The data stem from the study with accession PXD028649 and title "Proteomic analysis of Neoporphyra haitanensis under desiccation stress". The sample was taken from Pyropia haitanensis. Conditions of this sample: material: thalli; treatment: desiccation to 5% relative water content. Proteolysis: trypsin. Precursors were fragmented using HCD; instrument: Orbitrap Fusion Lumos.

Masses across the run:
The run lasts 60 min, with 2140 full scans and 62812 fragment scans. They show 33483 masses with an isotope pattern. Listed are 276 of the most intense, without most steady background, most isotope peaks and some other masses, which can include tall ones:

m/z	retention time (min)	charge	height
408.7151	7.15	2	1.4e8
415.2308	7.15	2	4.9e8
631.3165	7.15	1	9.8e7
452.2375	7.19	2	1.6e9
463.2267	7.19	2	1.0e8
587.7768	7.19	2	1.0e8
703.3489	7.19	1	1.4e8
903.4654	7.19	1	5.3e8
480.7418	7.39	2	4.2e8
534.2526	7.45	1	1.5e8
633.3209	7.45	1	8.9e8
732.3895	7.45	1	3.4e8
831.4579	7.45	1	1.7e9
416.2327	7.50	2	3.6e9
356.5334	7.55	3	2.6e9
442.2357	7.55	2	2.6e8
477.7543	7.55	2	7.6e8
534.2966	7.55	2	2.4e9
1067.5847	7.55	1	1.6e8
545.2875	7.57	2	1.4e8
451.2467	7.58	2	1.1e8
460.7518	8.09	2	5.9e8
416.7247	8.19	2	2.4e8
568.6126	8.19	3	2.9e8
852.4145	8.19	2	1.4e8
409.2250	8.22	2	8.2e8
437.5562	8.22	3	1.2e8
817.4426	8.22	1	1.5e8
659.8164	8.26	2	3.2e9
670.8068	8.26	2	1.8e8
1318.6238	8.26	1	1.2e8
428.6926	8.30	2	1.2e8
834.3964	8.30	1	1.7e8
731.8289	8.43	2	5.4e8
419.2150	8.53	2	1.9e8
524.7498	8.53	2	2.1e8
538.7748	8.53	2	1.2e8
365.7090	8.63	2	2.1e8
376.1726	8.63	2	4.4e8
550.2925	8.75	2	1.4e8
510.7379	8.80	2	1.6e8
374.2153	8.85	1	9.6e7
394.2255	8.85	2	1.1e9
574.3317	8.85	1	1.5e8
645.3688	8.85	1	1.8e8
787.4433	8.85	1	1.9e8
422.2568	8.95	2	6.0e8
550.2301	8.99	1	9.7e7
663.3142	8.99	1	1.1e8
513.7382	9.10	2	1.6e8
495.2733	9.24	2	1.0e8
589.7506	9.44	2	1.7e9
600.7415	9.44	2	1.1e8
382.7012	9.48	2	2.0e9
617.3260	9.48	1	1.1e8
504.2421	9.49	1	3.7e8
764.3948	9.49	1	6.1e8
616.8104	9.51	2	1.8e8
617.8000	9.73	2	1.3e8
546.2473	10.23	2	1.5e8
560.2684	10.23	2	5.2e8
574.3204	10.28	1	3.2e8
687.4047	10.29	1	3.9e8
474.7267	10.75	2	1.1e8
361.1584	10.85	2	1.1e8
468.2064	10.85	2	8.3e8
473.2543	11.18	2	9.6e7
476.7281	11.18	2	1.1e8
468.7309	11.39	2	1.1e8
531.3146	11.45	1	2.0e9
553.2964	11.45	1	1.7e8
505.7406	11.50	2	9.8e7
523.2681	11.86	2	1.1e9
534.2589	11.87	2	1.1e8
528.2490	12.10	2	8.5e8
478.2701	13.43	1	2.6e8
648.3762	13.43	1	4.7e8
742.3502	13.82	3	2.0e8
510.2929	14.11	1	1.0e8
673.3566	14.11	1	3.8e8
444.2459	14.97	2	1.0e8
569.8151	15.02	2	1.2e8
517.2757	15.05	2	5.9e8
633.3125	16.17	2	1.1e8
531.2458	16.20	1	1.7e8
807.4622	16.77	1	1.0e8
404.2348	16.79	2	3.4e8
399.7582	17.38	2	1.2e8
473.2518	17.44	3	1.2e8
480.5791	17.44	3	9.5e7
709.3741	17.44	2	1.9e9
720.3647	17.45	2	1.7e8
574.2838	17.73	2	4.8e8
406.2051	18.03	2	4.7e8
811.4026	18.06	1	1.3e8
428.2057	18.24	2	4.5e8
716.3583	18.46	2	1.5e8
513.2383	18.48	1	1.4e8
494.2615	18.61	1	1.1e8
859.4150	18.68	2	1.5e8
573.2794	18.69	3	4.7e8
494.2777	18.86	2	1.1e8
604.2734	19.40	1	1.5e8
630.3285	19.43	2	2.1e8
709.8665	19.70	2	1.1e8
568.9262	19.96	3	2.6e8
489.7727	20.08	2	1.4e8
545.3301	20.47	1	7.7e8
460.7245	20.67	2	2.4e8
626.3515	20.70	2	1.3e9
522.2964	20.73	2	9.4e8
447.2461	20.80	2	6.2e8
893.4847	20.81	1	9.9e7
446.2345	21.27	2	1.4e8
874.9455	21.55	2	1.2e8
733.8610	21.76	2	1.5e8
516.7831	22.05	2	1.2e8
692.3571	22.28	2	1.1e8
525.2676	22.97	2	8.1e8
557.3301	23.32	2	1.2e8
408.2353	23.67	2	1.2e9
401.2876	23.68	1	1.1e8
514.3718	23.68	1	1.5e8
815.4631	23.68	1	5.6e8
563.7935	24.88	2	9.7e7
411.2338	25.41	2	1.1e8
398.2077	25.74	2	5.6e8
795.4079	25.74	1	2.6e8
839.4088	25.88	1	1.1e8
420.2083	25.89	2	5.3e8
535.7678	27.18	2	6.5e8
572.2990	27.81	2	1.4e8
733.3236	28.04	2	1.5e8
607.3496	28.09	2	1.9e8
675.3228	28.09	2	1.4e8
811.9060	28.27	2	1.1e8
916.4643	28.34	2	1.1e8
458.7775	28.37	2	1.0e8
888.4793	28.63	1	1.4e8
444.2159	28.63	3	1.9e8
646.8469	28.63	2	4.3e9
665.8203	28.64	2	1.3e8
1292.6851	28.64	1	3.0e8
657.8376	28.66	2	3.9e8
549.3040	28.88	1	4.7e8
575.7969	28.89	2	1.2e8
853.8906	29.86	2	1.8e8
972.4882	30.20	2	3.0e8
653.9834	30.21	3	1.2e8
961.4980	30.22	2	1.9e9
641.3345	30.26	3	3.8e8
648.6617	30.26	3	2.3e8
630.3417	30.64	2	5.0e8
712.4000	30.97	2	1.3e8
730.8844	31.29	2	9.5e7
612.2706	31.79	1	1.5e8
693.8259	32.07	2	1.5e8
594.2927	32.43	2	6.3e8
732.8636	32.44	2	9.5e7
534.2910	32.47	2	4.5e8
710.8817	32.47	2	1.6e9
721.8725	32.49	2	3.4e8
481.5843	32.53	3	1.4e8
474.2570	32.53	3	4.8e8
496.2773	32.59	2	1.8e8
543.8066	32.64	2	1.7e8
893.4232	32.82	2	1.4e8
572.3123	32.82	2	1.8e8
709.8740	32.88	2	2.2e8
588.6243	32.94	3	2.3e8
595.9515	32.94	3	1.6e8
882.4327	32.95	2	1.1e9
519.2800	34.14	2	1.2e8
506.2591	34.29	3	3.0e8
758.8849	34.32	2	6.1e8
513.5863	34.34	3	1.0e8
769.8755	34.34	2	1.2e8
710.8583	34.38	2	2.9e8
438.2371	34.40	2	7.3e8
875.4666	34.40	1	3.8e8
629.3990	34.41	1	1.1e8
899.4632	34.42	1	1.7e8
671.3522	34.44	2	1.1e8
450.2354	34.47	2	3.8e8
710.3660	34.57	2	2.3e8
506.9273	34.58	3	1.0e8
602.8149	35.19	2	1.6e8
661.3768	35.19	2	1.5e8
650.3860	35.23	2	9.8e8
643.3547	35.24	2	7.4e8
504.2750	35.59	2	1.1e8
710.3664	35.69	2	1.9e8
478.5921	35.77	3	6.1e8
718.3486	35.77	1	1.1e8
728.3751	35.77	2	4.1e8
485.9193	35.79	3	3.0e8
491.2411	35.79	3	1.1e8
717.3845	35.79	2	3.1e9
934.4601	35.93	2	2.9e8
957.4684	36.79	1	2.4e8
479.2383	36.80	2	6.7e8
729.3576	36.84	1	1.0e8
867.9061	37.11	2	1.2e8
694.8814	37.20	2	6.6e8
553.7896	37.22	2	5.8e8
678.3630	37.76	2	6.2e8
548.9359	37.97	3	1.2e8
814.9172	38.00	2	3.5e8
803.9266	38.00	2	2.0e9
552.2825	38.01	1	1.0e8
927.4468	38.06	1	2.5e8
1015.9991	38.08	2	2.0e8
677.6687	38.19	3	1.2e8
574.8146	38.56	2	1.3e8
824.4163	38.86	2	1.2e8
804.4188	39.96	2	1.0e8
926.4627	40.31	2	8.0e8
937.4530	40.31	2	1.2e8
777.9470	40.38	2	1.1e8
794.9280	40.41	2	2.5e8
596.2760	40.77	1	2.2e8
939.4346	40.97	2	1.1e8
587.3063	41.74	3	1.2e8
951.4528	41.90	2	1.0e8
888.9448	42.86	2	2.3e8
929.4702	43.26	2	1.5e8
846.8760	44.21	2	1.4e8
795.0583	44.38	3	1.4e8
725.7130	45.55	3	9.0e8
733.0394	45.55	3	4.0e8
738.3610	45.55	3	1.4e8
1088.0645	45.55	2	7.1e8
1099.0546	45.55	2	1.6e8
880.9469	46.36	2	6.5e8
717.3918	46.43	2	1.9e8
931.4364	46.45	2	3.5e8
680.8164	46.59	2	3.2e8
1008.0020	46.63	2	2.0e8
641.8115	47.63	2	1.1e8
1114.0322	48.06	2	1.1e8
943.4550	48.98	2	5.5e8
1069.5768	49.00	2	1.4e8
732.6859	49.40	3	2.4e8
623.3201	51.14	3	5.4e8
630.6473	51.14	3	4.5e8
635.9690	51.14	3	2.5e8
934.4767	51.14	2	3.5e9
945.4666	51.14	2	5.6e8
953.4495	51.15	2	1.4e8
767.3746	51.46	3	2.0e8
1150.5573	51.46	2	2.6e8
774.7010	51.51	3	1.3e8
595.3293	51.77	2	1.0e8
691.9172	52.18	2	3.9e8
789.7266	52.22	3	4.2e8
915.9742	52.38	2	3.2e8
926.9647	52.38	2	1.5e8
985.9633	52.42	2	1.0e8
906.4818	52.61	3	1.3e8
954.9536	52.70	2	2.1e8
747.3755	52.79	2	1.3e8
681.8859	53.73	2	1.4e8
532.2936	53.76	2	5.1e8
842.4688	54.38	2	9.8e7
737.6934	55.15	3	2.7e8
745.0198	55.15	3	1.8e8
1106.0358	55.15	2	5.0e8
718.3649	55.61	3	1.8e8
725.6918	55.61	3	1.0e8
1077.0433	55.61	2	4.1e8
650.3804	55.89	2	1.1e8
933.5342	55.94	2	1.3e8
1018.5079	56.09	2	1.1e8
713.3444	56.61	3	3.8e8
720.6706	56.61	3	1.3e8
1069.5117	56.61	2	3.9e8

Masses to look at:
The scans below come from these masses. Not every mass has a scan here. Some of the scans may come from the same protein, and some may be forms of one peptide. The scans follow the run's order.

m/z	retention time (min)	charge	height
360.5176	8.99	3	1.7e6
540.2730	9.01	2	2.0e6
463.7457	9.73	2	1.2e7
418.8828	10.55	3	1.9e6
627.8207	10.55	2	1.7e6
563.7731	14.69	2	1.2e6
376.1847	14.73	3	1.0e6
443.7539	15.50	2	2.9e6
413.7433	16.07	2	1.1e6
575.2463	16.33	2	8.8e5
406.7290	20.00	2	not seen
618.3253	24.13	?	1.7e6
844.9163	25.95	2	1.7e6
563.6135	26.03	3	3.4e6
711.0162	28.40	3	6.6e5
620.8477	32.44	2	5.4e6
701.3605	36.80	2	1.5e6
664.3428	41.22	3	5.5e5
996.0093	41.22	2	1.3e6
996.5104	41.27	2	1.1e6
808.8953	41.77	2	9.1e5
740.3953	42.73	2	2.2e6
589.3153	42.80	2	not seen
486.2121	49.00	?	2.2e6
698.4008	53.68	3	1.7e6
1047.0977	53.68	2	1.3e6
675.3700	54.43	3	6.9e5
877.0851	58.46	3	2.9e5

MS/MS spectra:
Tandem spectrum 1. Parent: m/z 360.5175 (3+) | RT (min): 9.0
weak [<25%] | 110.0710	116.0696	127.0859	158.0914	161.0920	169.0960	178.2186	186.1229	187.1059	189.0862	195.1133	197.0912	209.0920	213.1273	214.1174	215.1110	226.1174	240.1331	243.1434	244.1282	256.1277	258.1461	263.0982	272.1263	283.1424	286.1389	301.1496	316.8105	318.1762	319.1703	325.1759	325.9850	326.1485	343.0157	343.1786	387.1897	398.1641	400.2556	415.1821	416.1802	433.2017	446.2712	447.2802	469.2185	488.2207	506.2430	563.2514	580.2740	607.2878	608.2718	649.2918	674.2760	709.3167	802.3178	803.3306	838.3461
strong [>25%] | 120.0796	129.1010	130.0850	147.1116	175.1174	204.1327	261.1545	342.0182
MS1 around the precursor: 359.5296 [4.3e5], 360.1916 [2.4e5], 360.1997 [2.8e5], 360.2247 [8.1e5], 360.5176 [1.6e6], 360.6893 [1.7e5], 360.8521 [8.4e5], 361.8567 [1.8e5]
Labelled peaks: 120.0796 = immonium F, 129.1010 = y1-18, 130.0850 = y1-17, 147.1116 = y1, 186.1229 = y2-18, 187.1059 = y2-17, 204.1327 = y2, 301.1496 = y3-17, 318.1762 = y3, 416.1802 = y4-17, 433.2017 = y4, 563.2514 = y5-17, 580.2740 = y5, 709.3167 = y6, 838.3461 = y7
Top hit: IKEEFDNGK (confidence 0.99)
Protein: Uncharacterized protein (I4F81_004902, A0ACC3BWU7, Pyropia yezoensis)

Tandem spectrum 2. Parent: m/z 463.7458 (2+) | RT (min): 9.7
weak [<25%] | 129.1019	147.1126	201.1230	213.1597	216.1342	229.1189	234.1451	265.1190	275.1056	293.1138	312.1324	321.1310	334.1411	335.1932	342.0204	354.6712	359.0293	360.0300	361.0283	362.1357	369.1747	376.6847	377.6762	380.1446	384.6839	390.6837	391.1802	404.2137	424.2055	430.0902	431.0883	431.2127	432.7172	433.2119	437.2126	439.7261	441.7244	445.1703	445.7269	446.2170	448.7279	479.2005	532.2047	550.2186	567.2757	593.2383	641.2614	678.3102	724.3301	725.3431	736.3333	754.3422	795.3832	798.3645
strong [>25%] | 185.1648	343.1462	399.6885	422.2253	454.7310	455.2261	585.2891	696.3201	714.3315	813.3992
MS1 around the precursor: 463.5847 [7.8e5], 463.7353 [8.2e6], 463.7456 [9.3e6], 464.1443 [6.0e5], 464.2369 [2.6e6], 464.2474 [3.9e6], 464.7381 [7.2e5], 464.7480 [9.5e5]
Labelled peaks: nothing assigned
Top hit: unidentified

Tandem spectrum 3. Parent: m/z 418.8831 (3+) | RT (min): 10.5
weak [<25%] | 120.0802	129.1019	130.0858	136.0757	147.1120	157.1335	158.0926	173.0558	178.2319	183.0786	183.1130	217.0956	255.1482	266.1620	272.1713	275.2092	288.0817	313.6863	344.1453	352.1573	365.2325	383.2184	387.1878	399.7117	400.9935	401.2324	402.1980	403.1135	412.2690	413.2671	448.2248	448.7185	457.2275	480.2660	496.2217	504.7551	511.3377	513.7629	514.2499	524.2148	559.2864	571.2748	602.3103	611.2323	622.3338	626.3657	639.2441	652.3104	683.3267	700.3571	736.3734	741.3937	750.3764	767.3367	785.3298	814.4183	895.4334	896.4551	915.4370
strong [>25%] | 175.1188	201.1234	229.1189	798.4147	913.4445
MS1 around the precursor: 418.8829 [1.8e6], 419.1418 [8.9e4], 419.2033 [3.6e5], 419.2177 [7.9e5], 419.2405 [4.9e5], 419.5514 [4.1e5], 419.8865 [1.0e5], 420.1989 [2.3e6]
Labelled peaks: 129.1019 = y1-18, 130.0858 = y1-17, 147.1120 = y1, 173.0558 = int(DG), 201.1234 = a2, 229.1189 = b2, 266.1620 = int(HK), 275.2092 = y2, 288.0817 = int(DGD), 313.6863 = y5^2, 344.1453 = int(DLD), 365.2325 = int(VHK), 399.7117 = y7^2, 403.1135 = int(DGDD), 412.2690 = y3, 448.2248 = y8-18^2, 457.2275 = b4, 504.7551 = y9-18^2, 511.3377 = y4, 513.7629 = y9^2, 514.2499 = b5, 571.2748 = y10^2, 626.3657 = y5, 741.3937 = y6, 798.4147 = y7, 895.4334 = y8-18, 913.4445 = y8
Top hit: LDLDGDDVHKK (confidence 0.99)
Protein: Uncharacterized protein (I4F81_004902, A0ACC3BWU7, Pyropia yezoensis)

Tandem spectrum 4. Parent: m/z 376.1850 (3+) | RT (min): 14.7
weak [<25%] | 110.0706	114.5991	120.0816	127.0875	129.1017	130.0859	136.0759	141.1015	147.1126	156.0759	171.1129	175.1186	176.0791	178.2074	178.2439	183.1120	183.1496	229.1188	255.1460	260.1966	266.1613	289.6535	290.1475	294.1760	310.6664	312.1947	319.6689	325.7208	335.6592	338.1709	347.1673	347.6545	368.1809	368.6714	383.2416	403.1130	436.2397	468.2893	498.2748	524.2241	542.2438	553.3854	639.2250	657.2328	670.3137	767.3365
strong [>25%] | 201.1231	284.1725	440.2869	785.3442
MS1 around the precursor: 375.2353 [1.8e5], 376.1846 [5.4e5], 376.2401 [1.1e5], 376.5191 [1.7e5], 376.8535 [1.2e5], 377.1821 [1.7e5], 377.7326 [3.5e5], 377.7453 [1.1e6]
Relative to scan 3, this peptide measures about 128.09 Da lighter. The peaks in common include scan 3's b2 and y1. Moved by the same mass, divided by the ion's charge: scan 3's y3 to 284.1725 (y2 here), y4 to 383.2416 (y3 here), y5 to 498.2748 (y4 here), y7 to 670.3137 (y6 here), y7^2 to 335.6592 (y6^2 here).
Labelled peaks: 110.0706 = immonium H, 129.1017 = y1-18, 130.0859 = y1-17, 147.1126 = y1, 201.1231 = a2, 229.1188 = b2, 266.1613 = y2-18, 284.1725 = y2, 335.6592 = y6^2, 383.2416 = y3, 403.1130 = int(DGDD), 498.2748 = y4, 670.3137 = y6, 767.3365 = y7-18, 785.3442 = y7
Top hit: LDLDGDDVHK (confidence 0.99)
Protein: Uncharacterized protein (I4F81_004902, A0ACC3BWU7, Pyropia yezoensis)

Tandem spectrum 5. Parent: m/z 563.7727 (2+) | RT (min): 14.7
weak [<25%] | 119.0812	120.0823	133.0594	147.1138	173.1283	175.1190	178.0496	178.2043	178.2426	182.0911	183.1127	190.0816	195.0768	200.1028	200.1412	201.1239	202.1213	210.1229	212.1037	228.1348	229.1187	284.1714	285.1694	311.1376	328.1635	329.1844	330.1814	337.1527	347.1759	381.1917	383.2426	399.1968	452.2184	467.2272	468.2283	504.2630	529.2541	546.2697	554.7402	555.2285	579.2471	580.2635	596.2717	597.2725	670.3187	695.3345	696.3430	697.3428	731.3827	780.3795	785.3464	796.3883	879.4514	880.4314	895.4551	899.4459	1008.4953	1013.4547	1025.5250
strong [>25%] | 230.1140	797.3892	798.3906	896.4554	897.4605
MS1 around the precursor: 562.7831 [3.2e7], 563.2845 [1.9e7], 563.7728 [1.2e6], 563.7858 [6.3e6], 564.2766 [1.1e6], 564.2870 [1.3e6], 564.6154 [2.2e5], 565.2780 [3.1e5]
Same neutral mass as scan 4, in a different charge state and at about the same time. Shared peaks include that scan's b2, y1, y2, y3, y6 and y7.
Labelled peaks: 147.1138 = y1, 201.1239 = a2, 229.1187 = b2, 284.1714 = y2, 383.2426 = y3, 596.2717 = y5-17, 670.3187 = y6, 785.3464 = y7, 880.4314 = y8-18, 1013.4547 = y9
Top hit: LDLDGDDVHK (confidence 0.90)
Protein: Uncharacterized protein (I4F81_004902, A0ACC3BWU7, Pyropia yezoensis)
Apparently also in the isolation window: TQVTVEYER (2+, m/z 562.78): 175.1190 = y1, 230.1140 = b2, 329.1844 = b3, 467.2272 = y3, 695.3345 = y5, 796.3883 = y6, 895.4551 = y7

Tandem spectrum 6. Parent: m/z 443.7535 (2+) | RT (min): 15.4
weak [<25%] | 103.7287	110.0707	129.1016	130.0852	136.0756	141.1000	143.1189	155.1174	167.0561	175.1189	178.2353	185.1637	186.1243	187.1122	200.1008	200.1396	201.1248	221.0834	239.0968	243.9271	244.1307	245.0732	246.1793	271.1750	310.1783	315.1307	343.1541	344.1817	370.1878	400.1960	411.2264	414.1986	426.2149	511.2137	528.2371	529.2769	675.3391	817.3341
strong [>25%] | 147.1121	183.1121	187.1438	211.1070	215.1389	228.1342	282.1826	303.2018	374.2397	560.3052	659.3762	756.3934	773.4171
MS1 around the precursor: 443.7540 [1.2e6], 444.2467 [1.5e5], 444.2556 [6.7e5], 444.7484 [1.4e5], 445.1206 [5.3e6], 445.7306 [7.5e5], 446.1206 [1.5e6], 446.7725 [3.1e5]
Labelled peaks: 129.1016 = y1-18, 130.0852 = y1-17, 147.1121 = y1, 200.1008 = int(AAG), 200.1396 = a2, 211.1070 = b2-17, 228.1342 = b2, 246.1793 = y2, 303.2018 = y3, 310.1783 = b3-17, 315.1307 = int(DAAG), 374.2397 = y4, 560.3052 = y6, 659.3762 = y7, 756.3934 = y8-17, 773.4171 = y8
Top hit: LNVDAAGVK (confidence 0.99)
Protein: Uncharacterized protein (I4F81_004443, A0ACC3BVX8, Pyropia yezoensis)

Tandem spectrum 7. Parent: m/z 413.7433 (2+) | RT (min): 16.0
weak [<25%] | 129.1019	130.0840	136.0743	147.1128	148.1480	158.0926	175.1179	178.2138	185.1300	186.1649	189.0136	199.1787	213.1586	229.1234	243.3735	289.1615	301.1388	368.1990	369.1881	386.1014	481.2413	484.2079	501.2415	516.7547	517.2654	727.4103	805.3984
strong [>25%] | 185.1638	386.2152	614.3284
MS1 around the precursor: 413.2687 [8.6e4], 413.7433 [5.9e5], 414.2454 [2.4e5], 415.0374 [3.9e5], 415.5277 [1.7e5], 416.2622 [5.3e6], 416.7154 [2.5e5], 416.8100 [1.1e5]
Labelled peaks: 158.0926 = y1-17, 175.1179 = y1, 185.1638 = a2, 186.1649 = a2 iso1, 213.1586 = b2, 289.1615 = y2, 369.1881 = y3-17, 386.2152 = y3, 501.2415 = y4, 614.3284 = y5, 727.4103 = y6
Top hit: VLIDPNR (confidence 0.99)
Protein: Uncharacterized protein (I4F81_002158, A0ACC3BNJ2, Pyropia yezoensis)

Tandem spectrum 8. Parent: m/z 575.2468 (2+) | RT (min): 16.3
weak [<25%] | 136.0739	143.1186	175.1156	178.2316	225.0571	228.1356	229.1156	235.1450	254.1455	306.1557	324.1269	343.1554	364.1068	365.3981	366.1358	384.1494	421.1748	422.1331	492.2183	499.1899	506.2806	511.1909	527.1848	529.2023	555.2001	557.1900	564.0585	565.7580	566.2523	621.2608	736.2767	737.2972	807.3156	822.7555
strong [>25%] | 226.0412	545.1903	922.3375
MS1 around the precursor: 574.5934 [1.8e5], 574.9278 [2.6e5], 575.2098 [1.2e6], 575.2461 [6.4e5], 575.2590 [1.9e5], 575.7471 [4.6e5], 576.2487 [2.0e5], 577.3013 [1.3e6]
Labelled peaks: 175.1156 = y1, 228.1356 = b3, 306.1557 = y2, 343.1554 = b4, 421.1748 = y3, 492.2183 = y4, 621.2608 = y5, 736.2767 = y6, 807.3156 = y7, 922.3375 = y8
Top hit: GGLDADEADMR (confidence 0.99)
Protein: Uncharacterized protein (I4F81_002158, A0ACC3BNJ2, Pyropia yezoensis)

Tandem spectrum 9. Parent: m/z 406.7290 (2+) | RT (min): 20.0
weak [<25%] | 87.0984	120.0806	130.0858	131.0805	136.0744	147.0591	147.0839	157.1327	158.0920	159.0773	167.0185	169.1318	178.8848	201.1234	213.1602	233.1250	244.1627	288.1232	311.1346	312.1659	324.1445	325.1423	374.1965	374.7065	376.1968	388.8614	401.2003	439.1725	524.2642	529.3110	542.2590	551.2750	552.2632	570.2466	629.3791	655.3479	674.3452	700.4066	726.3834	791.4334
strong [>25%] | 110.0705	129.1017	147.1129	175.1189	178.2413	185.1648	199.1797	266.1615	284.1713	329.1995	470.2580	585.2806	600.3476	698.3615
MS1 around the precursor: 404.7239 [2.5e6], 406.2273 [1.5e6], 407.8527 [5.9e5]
Labelled peaks: nothing assigned
Top hit: none found

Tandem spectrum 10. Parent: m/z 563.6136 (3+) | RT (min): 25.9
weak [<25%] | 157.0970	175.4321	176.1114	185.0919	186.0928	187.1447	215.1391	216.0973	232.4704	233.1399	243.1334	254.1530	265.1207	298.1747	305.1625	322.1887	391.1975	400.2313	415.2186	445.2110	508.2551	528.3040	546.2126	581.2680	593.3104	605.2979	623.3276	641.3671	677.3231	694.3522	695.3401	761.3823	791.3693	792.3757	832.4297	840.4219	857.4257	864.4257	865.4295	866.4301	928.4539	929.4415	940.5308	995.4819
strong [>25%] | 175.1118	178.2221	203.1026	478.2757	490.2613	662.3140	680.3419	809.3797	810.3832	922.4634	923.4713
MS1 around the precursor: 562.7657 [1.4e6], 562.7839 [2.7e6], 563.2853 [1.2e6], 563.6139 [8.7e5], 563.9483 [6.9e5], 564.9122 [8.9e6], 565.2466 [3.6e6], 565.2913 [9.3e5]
Labelled peaks: nothing assigned
Top hit: none found

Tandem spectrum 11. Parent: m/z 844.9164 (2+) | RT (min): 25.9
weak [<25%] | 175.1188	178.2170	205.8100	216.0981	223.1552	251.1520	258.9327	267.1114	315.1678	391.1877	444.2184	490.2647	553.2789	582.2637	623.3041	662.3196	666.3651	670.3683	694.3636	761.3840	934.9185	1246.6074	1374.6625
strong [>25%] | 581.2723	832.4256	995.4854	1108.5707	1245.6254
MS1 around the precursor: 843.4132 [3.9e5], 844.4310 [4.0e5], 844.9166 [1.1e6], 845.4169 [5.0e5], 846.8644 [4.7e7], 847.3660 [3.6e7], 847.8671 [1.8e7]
Labelled peaks: nothing assigned
Top hit: no confident match

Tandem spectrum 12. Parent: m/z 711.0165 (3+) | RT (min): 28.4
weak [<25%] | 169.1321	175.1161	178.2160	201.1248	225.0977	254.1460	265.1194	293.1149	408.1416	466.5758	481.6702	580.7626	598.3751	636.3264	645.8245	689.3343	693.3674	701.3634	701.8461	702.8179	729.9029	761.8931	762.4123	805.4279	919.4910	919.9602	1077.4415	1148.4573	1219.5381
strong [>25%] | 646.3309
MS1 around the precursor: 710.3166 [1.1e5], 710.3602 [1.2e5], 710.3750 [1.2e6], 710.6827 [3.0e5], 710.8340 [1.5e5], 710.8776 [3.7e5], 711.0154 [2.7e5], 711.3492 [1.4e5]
Labelled peaks: 175.1161 = y1, 265.1194 = a2, 293.1149 = b2, 408.1416 = b3, 598.3751 = y5, 702.8179 = b12^2, 729.9029 = y13-64^2, 761.8931 = y13^2
Top hit: YEDISPTSHNM[Oxidation]LQPLVNR at M+1 (confidence 0.90)
Protein: Uncharacterized protein (I4F81_004902, A0ACC3BWU7, Pyropia yezoensis)

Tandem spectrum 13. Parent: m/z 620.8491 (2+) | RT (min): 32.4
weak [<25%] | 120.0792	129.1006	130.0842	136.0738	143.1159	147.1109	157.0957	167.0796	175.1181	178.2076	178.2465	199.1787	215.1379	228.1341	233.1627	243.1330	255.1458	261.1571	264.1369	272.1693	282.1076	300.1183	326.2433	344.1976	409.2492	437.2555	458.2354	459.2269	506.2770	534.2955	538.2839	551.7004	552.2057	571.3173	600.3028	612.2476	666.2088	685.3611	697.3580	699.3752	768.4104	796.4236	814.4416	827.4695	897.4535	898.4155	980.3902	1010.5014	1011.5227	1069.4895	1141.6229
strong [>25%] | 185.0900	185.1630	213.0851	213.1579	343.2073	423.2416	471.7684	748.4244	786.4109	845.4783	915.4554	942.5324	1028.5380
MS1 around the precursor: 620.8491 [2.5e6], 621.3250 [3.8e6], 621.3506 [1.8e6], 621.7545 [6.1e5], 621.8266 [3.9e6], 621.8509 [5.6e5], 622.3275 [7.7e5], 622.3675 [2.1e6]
Labelled peaks: 175.1181 = y1, 185.1630 = a2, 213.1579 = b2, 215.1379 = int(LE-28), 228.1341 = int(NL), 243.1330 = int(LE), 255.1458 = y2-17, 272.1693 = y2, 326.2433 = b3, 343.2073 = y3, 458.2354 = y4, 571.3173 = y5, 685.3611 = y6, 768.4104 = y7-18, 786.4109 = y7, 897.4535 = y8-18, 898.4155 = y8-17, 915.4554 = y8, 1011.5227 = y9-17, 1028.5380 = y9, 1141.6229 = y10
Top hit: VLLETNLDAPR (confidence 0.99)
Protein: Uncharacterized protein (I4F81_002158, A0ACC3BNJ2, Pyropia yezoensis)
Apparently also in the isolation window: DPSPPPLEYVK (2+, m/z 621.32): 147.1109 = y1, 213.0851 = b2, 300.1183 = b3, 538.2839 = y4, 748.4244 = y6, 845.4783 = y7, 942.5324 = y8

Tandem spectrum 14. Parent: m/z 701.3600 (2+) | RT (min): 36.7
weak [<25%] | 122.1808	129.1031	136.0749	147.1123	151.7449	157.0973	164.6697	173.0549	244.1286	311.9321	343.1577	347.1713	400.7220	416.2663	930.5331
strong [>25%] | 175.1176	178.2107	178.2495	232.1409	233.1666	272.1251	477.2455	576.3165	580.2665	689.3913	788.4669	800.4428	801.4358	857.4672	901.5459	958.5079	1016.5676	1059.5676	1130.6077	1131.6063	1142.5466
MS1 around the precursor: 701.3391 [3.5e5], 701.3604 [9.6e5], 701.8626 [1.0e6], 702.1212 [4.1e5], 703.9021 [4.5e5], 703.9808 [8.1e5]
Labelled peaks: 129.1031 = int(GV-28), 157.0973 = int(GV), 173.0549 = b2, 175.1176 = y1, 244.1286 = a3, 272.1251 = b3, 343.1577 = b4, 400.7220 = y6^2, 416.2663 = y3, 800.4428 = y6, 857.4672 = y7, 958.5079 = y8, 1059.5676 = y9, 1130.6077 = y10
Top hit: DGVATTGPWTLQR (confidence 0.99)
Protein: Uncharacterized protein (I4F81_000406, A0ACC3BIL8, Pyropia yezoensis)
Apparently also in the isolation window: GDVDDIVLVGGSTR (2+, m/z 701.86): 477.2455 = y5, 689.3913 = y7, 788.4669 = y8, 901.5459 = y9, 1131.6063 = y11

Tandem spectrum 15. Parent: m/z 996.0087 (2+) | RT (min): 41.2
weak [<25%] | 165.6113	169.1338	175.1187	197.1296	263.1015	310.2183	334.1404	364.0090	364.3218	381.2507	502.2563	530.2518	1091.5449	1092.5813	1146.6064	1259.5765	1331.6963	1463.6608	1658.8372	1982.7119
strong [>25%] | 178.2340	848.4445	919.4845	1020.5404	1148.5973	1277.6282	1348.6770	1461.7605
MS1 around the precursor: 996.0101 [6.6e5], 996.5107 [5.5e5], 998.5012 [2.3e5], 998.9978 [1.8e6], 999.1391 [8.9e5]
Labelled peaks: 169.1338 = int(PV-28), 175.1187 = y1, 197.1296 = int(PV), 263.1015 = b2, 334.1404 = b3, 381.2507 = int(APVL), 502.2563 = y10-17^2, 530.2518 = b5, 848.4445 = y8, 919.4845 = y9, 1020.5404 = y10, 1148.5973 = y12, 1277.6282 = y13, 1348.6770 = y14, 1461.7605 = y15
Top hit: FDAPVLAEGATAGTETSVVR (confidence 0.99)
Protein: Uncharacterized protein (I4F81_002158, A0ACC3BNJ2, Pyropia yezoensis)

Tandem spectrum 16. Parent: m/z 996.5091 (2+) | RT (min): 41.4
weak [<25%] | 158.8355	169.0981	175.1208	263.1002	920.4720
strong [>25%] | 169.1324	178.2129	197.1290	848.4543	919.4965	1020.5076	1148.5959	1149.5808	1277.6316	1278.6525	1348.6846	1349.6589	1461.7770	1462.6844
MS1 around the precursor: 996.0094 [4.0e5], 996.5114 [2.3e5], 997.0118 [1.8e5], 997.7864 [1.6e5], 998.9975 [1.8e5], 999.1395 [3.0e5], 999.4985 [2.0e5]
Labelled peaks: 169.0981 = int(AP), 175.1208 = y1, 197.1290 = int(PV), 263.1002 = b2, 848.4543 = y8, 919.4965 = y9, 1148.5959 = y12, 1277.6316 = y13, 1348.6846 = y14, 1461.7770 = y15
Top hit: FDAPVLAEGATAGTETSVVR at M+1 (confidence 0.90)
Protein: Uncharacterized protein (I4F81_002158, A0ACC3BNJ2, Pyropia yezoensis)

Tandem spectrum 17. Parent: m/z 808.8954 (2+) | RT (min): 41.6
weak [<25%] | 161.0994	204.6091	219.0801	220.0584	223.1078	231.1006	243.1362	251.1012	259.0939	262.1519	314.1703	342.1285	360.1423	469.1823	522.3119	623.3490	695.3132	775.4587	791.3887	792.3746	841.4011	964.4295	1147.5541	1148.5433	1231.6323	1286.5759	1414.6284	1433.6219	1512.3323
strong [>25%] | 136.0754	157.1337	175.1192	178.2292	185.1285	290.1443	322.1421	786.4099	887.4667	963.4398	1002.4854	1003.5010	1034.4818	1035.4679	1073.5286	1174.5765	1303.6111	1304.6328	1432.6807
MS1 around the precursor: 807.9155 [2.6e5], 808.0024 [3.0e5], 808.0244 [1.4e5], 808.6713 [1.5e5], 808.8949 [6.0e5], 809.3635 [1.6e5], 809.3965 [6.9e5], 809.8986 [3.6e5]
Labelled peaks: 136.0754 = immonium Y, 157.1337 = a2, 175.1192 = y1, 185.1285 = b2, 243.1362 = int(LE), 259.0939 = int(EE), 262.1519 = y2, 314.1703 = b3, 342.1285 = int(EET-18), 360.1423 = int(EET), 522.3119 = y4, 623.3490 = y5, 786.4099 = y6, 887.4667 = y7, 1002.4854 = y8, 1073.5286 = y9, 1174.5765 = y10, 1286.5759 = y11-17, 1303.6111 = y11, 1414.6284 = y12-18, 1432.6807 = y12
Top hit: ALEETADTYTFLSR (confidence 0.99)
Protein: Uncharacterized protein (I4F81_002158, A0ACC3BNJ2, Pyropia yezoensis)

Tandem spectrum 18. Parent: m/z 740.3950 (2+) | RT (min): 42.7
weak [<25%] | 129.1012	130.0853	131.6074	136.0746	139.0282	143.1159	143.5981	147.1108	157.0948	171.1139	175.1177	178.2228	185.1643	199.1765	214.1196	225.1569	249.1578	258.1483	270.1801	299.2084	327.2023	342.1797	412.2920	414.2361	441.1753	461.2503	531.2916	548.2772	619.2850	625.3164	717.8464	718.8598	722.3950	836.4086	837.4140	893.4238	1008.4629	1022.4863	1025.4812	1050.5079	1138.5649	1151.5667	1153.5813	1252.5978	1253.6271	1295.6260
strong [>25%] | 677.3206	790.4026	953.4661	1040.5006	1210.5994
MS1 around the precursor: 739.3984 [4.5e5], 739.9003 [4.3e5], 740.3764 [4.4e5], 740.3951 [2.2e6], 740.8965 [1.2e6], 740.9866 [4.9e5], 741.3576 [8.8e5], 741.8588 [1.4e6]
Labelled peaks: 129.1012 = a2, 136.0746 = immonium Y, 143.1159 = int(IG-28), 157.0948 = b2, 171.1139 = int(IG), 175.1177 = y1, 270.1801 = b3, 299.2084 = a4, 327.2023 = b4, 461.2503 = y4, 548.2772 = y5, 677.3206 = y6, 790.4026 = y7, 953.4661 = y8, 1022.4863 = y9-18, 1040.5006 = y9, 1153.5813 = y10, 1210.5994 = y11
Top hit: GVIGISYLESSQAR (confidence 0.99)
Protein: Uncharacterized protein (I4F81_003035, A0ACC3BR28, Pyropia yezoensis)

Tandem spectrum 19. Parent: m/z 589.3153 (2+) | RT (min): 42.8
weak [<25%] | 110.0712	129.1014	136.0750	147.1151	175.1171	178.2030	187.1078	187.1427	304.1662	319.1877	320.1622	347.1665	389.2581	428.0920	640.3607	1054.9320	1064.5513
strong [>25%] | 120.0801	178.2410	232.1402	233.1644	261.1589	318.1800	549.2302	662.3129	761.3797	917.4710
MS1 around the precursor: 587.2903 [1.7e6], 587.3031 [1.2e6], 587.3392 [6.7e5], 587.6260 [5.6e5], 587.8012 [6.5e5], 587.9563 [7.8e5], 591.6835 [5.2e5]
Labelled peaks: 120.0801 = immonium F, 175.1171 = y1, 232.1402 = y2, 233.1644 = a2, 261.1589 = b2, 304.1662 = int(FGV), 318.1800 = b3, 347.1665 = y3, 549.2302 = y5, 662.3129 = y6, 761.3797 = y7, 917.4710 = y9, 1064.5513 = y10
Top hit: LFGVVISDDGR (confidence 0.99)
Protein: Uncharacterized protein (I4F81_002158, A0ACC3BNJ2, Pyropia yezoensis)

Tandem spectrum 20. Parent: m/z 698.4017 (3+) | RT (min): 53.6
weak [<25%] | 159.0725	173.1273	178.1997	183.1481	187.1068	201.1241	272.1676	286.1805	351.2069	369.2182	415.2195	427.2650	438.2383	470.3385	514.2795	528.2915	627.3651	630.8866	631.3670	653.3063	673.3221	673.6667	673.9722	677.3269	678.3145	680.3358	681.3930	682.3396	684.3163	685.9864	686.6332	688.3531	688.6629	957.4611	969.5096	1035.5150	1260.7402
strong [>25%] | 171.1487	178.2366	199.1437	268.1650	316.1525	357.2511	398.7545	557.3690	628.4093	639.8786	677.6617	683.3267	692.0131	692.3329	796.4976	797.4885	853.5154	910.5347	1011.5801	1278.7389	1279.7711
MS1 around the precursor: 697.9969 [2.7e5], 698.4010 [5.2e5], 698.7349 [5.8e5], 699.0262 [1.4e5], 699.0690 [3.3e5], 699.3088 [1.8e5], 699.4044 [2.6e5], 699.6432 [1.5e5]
Labelled peaks: 171.1487 = a2, 173.1273 = int(SL-28), 187.1068 = int(VS), 199.1437 = b2, 201.1241 = int(SL), 268.1650 = b3-18, 286.1805 = b3, 316.1525 = int(SLD), 357.2511 = y3, 398.7545 = y8^2, 415.2195 = int(VSLD), 427.2650 = y9^2, 470.3385 = y4, 514.2795 = b5, 557.3690 = y5, 627.3651 = b6, 628.4093 = y6, 631.3670 = y14-17^2, 639.8786 = y14^2, 681.3930 = y15-18^2, 796.4976 = y8, 853.5154 = y9, 910.5347 = y10, 969.5096 = b10, 1011.5801 = y11, 1260.7402 = y14-18, 1278.7389 = y14
Top hit: VVSLDLSTPGLTGGPAASLPLK (confidence 0.99)
Protein: Uncharacterized protein (I4F81_002158, A0ACC3BNJ2, Pyropia yezoensis)

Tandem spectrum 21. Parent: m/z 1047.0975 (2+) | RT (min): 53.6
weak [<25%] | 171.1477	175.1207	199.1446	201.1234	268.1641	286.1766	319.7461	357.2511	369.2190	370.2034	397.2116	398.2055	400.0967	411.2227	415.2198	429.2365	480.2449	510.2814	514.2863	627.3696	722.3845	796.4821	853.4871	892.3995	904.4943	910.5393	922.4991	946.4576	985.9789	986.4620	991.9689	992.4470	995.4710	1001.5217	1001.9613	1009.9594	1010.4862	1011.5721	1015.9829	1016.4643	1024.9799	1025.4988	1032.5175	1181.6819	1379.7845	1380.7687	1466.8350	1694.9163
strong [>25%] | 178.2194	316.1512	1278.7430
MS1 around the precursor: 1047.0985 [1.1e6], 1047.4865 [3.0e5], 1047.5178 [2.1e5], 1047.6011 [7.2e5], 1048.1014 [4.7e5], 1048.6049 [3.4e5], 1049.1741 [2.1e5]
Same neutral mass as scan 20, in a different charge state and at about the same time. Recurring here: scan 20's b3, b5, b6, y3, y8, y10, y11 and y14.
Labelled peaks: 171.1477 = a2, 199.1446 = b2, 201.1234 = int(SL), 268.1641 = b3-18, 286.1766 = b3, 316.1512 = int(SLD), 357.2511 = y3, 415.2198 = int(VSLD), 429.2365 = int(SLDL), 514.2863 = b5, 627.3696 = b6, 796.4821 = y8, 904.4943 = y19^2, 910.5393 = y10, 1011.5721 = y11, 1181.6819 = y13, 1278.7430 = y14, 1379.7845 = y15, 1466.8350 = y16, 1694.9163 = y18
Top hit: VVSLDLSTPGLTGGPAASLPLK (confidence 0.99)
Protein: Uncharacterized protein (I4F81_002158, A0ACC3BNJ2, Pyropia yezoensis)

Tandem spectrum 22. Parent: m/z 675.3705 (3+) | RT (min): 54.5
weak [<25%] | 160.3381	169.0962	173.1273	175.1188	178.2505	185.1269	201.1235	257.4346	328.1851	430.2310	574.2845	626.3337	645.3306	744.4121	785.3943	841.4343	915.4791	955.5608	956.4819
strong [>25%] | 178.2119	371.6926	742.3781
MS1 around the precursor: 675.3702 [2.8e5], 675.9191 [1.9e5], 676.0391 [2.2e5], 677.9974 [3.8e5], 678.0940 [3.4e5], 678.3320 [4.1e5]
Labelled peaks: 173.1273 = a2, 201.1235 = b2, 371.6926 = y8^2, 430.2310 = y4, 574.2845 = y6, 645.3306 = y7, 742.3781 = y8, 841.4343 = y9, 955.5608 = b10, 956.4819 = y10
Top hit: SLGIDTGVLVLDVPAGSPADK (confidence 0.90)
Protein: Uncharacterized protein (I4F81_003035, A0ACC3BR28, Pyropia yezoensis)

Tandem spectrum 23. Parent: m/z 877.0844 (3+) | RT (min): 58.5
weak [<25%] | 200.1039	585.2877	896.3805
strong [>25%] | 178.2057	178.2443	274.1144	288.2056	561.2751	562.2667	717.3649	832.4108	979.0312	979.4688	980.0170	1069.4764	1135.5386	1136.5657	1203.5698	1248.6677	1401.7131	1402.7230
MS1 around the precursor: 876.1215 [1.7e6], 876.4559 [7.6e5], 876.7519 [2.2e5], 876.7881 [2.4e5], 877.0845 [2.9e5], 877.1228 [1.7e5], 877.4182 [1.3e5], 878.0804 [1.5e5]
Labelled peaks: 561.2751 = y6, 717.3649 = y8, 896.3805 = b8, 979.4688 = y10
Top hit: QTGEDAFFIEGNALGVFDGVGGSANR at M+1 (confidence 0.60); else something unlisted (confidence 0.40)
Protein: Uncharacterized protein (I4F81_010026, A0ACC3CC39, Pyropia yezoensis), if the peptide is right

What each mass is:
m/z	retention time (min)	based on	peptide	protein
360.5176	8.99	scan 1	IKEEFDNGK	Uncharacterized protein (A0ACC3BWU7)
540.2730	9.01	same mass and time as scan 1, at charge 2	IKEEFDNGK	Uncharacterized protein (A0ACC3BWU7)
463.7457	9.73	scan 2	not assigned	-
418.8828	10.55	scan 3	LDLDGDDVHKK	Uncharacterized protein (A0ACC3BWU7)
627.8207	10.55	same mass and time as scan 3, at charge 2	LDLDGDDVHKK	Uncharacterized protein (A0ACC3BWU7)
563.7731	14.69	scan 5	LDLDGDDVHK	Uncharacterized protein (A0ACC3BWU7)
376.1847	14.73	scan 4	LDLDGDDVHK	Uncharacterized protein (A0ACC3BWU7)
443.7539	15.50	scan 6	LNVDAAGVK	Uncharacterized protein (A0ACC3BVX8)
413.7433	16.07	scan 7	VLIDPNR	Uncharacterized protein (A0ACC3BNJ2)
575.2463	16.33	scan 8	GGLDADEADMR	Uncharacterized protein (A0ACC3BNJ2)
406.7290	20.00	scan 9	not assigned	-
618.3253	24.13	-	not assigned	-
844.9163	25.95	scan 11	not assigned	-
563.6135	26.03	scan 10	not assigned	-
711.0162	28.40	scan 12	YEDISPTSHNM[Oxidation]LQPLVNR at M+1	Uncharacterized protein (A0ACC3BWU7)
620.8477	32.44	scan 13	VLLETNLDAPR	Uncharacterized protein (A0ACC3BNJ2)
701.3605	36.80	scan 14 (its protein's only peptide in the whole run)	DGVATTGPWTLQR	Uncharacterized protein (A0ACC3BIL8) (rests on one peptide)
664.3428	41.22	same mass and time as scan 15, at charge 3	FDAPVLAEGATAGTETSVVR	Uncharacterized protein (A0ACC3BNJ2)
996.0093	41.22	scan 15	FDAPVLAEGATAGTETSVVR	Uncharacterized protein (A0ACC3BNJ2)
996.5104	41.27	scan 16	FDAPVLAEGATAGTETSVVR at M+1	Uncharacterized protein (A0ACC3BNJ2)
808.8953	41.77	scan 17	ALEETADTYTFLSR	Uncharacterized protein (A0ACC3BNJ2)
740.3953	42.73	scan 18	GVIGISYLESSQAR	Uncharacterized protein (A0ACC3BR28)
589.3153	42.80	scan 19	LFGVVISDDGR	Uncharacterized protein (A0ACC3BNJ2)
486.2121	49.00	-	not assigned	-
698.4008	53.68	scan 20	VVSLDLSTPGLTGGPAASLPLK	Uncharacterized protein (A0ACC3BNJ2)
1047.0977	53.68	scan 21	VVSLDLSTPGLTGGPAASLPLK	Uncharacterized protein (A0ACC3BNJ2)
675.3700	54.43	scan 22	SLGIDTGVLVLDVPAGSPADK	Uncharacterized protein (A0ACC3BR28)
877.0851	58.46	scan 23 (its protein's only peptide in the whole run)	QTGEDAFFIEGNALGVFDGVGGSANR at M+1 (uncertain)	Uncharacterized protein (A0ACC3CC39), if the peptide is right (rests on one peptide)

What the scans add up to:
- Scans 1, 3, 4, 5 and 12: 4 peptides of Uncharacterized protein (I4F81_004902, A0ACC3BWU7, Pyropia yezoensis). These scans cover residues 65-82 and 111-130 of its 152 residues.
- Scans 7, 8, 13, 15, 16, 17, 19, 20 and 21: 7 peptides of Uncharacterized protein (I4F81_002158, A0ACC3BNJ2, Pyropia yezoensis). These scans cover residues 110-127, 200-219, 248-258, 314-324, 327-348 and 744-757 of its 769 residues.
- Scans 18 and 22: 2 peptides of Uncharacterized protein (I4F81_003035, A0ACC3BR28, Pyropia yezoensis). These scans cover residues 334-368 of its 438 residues.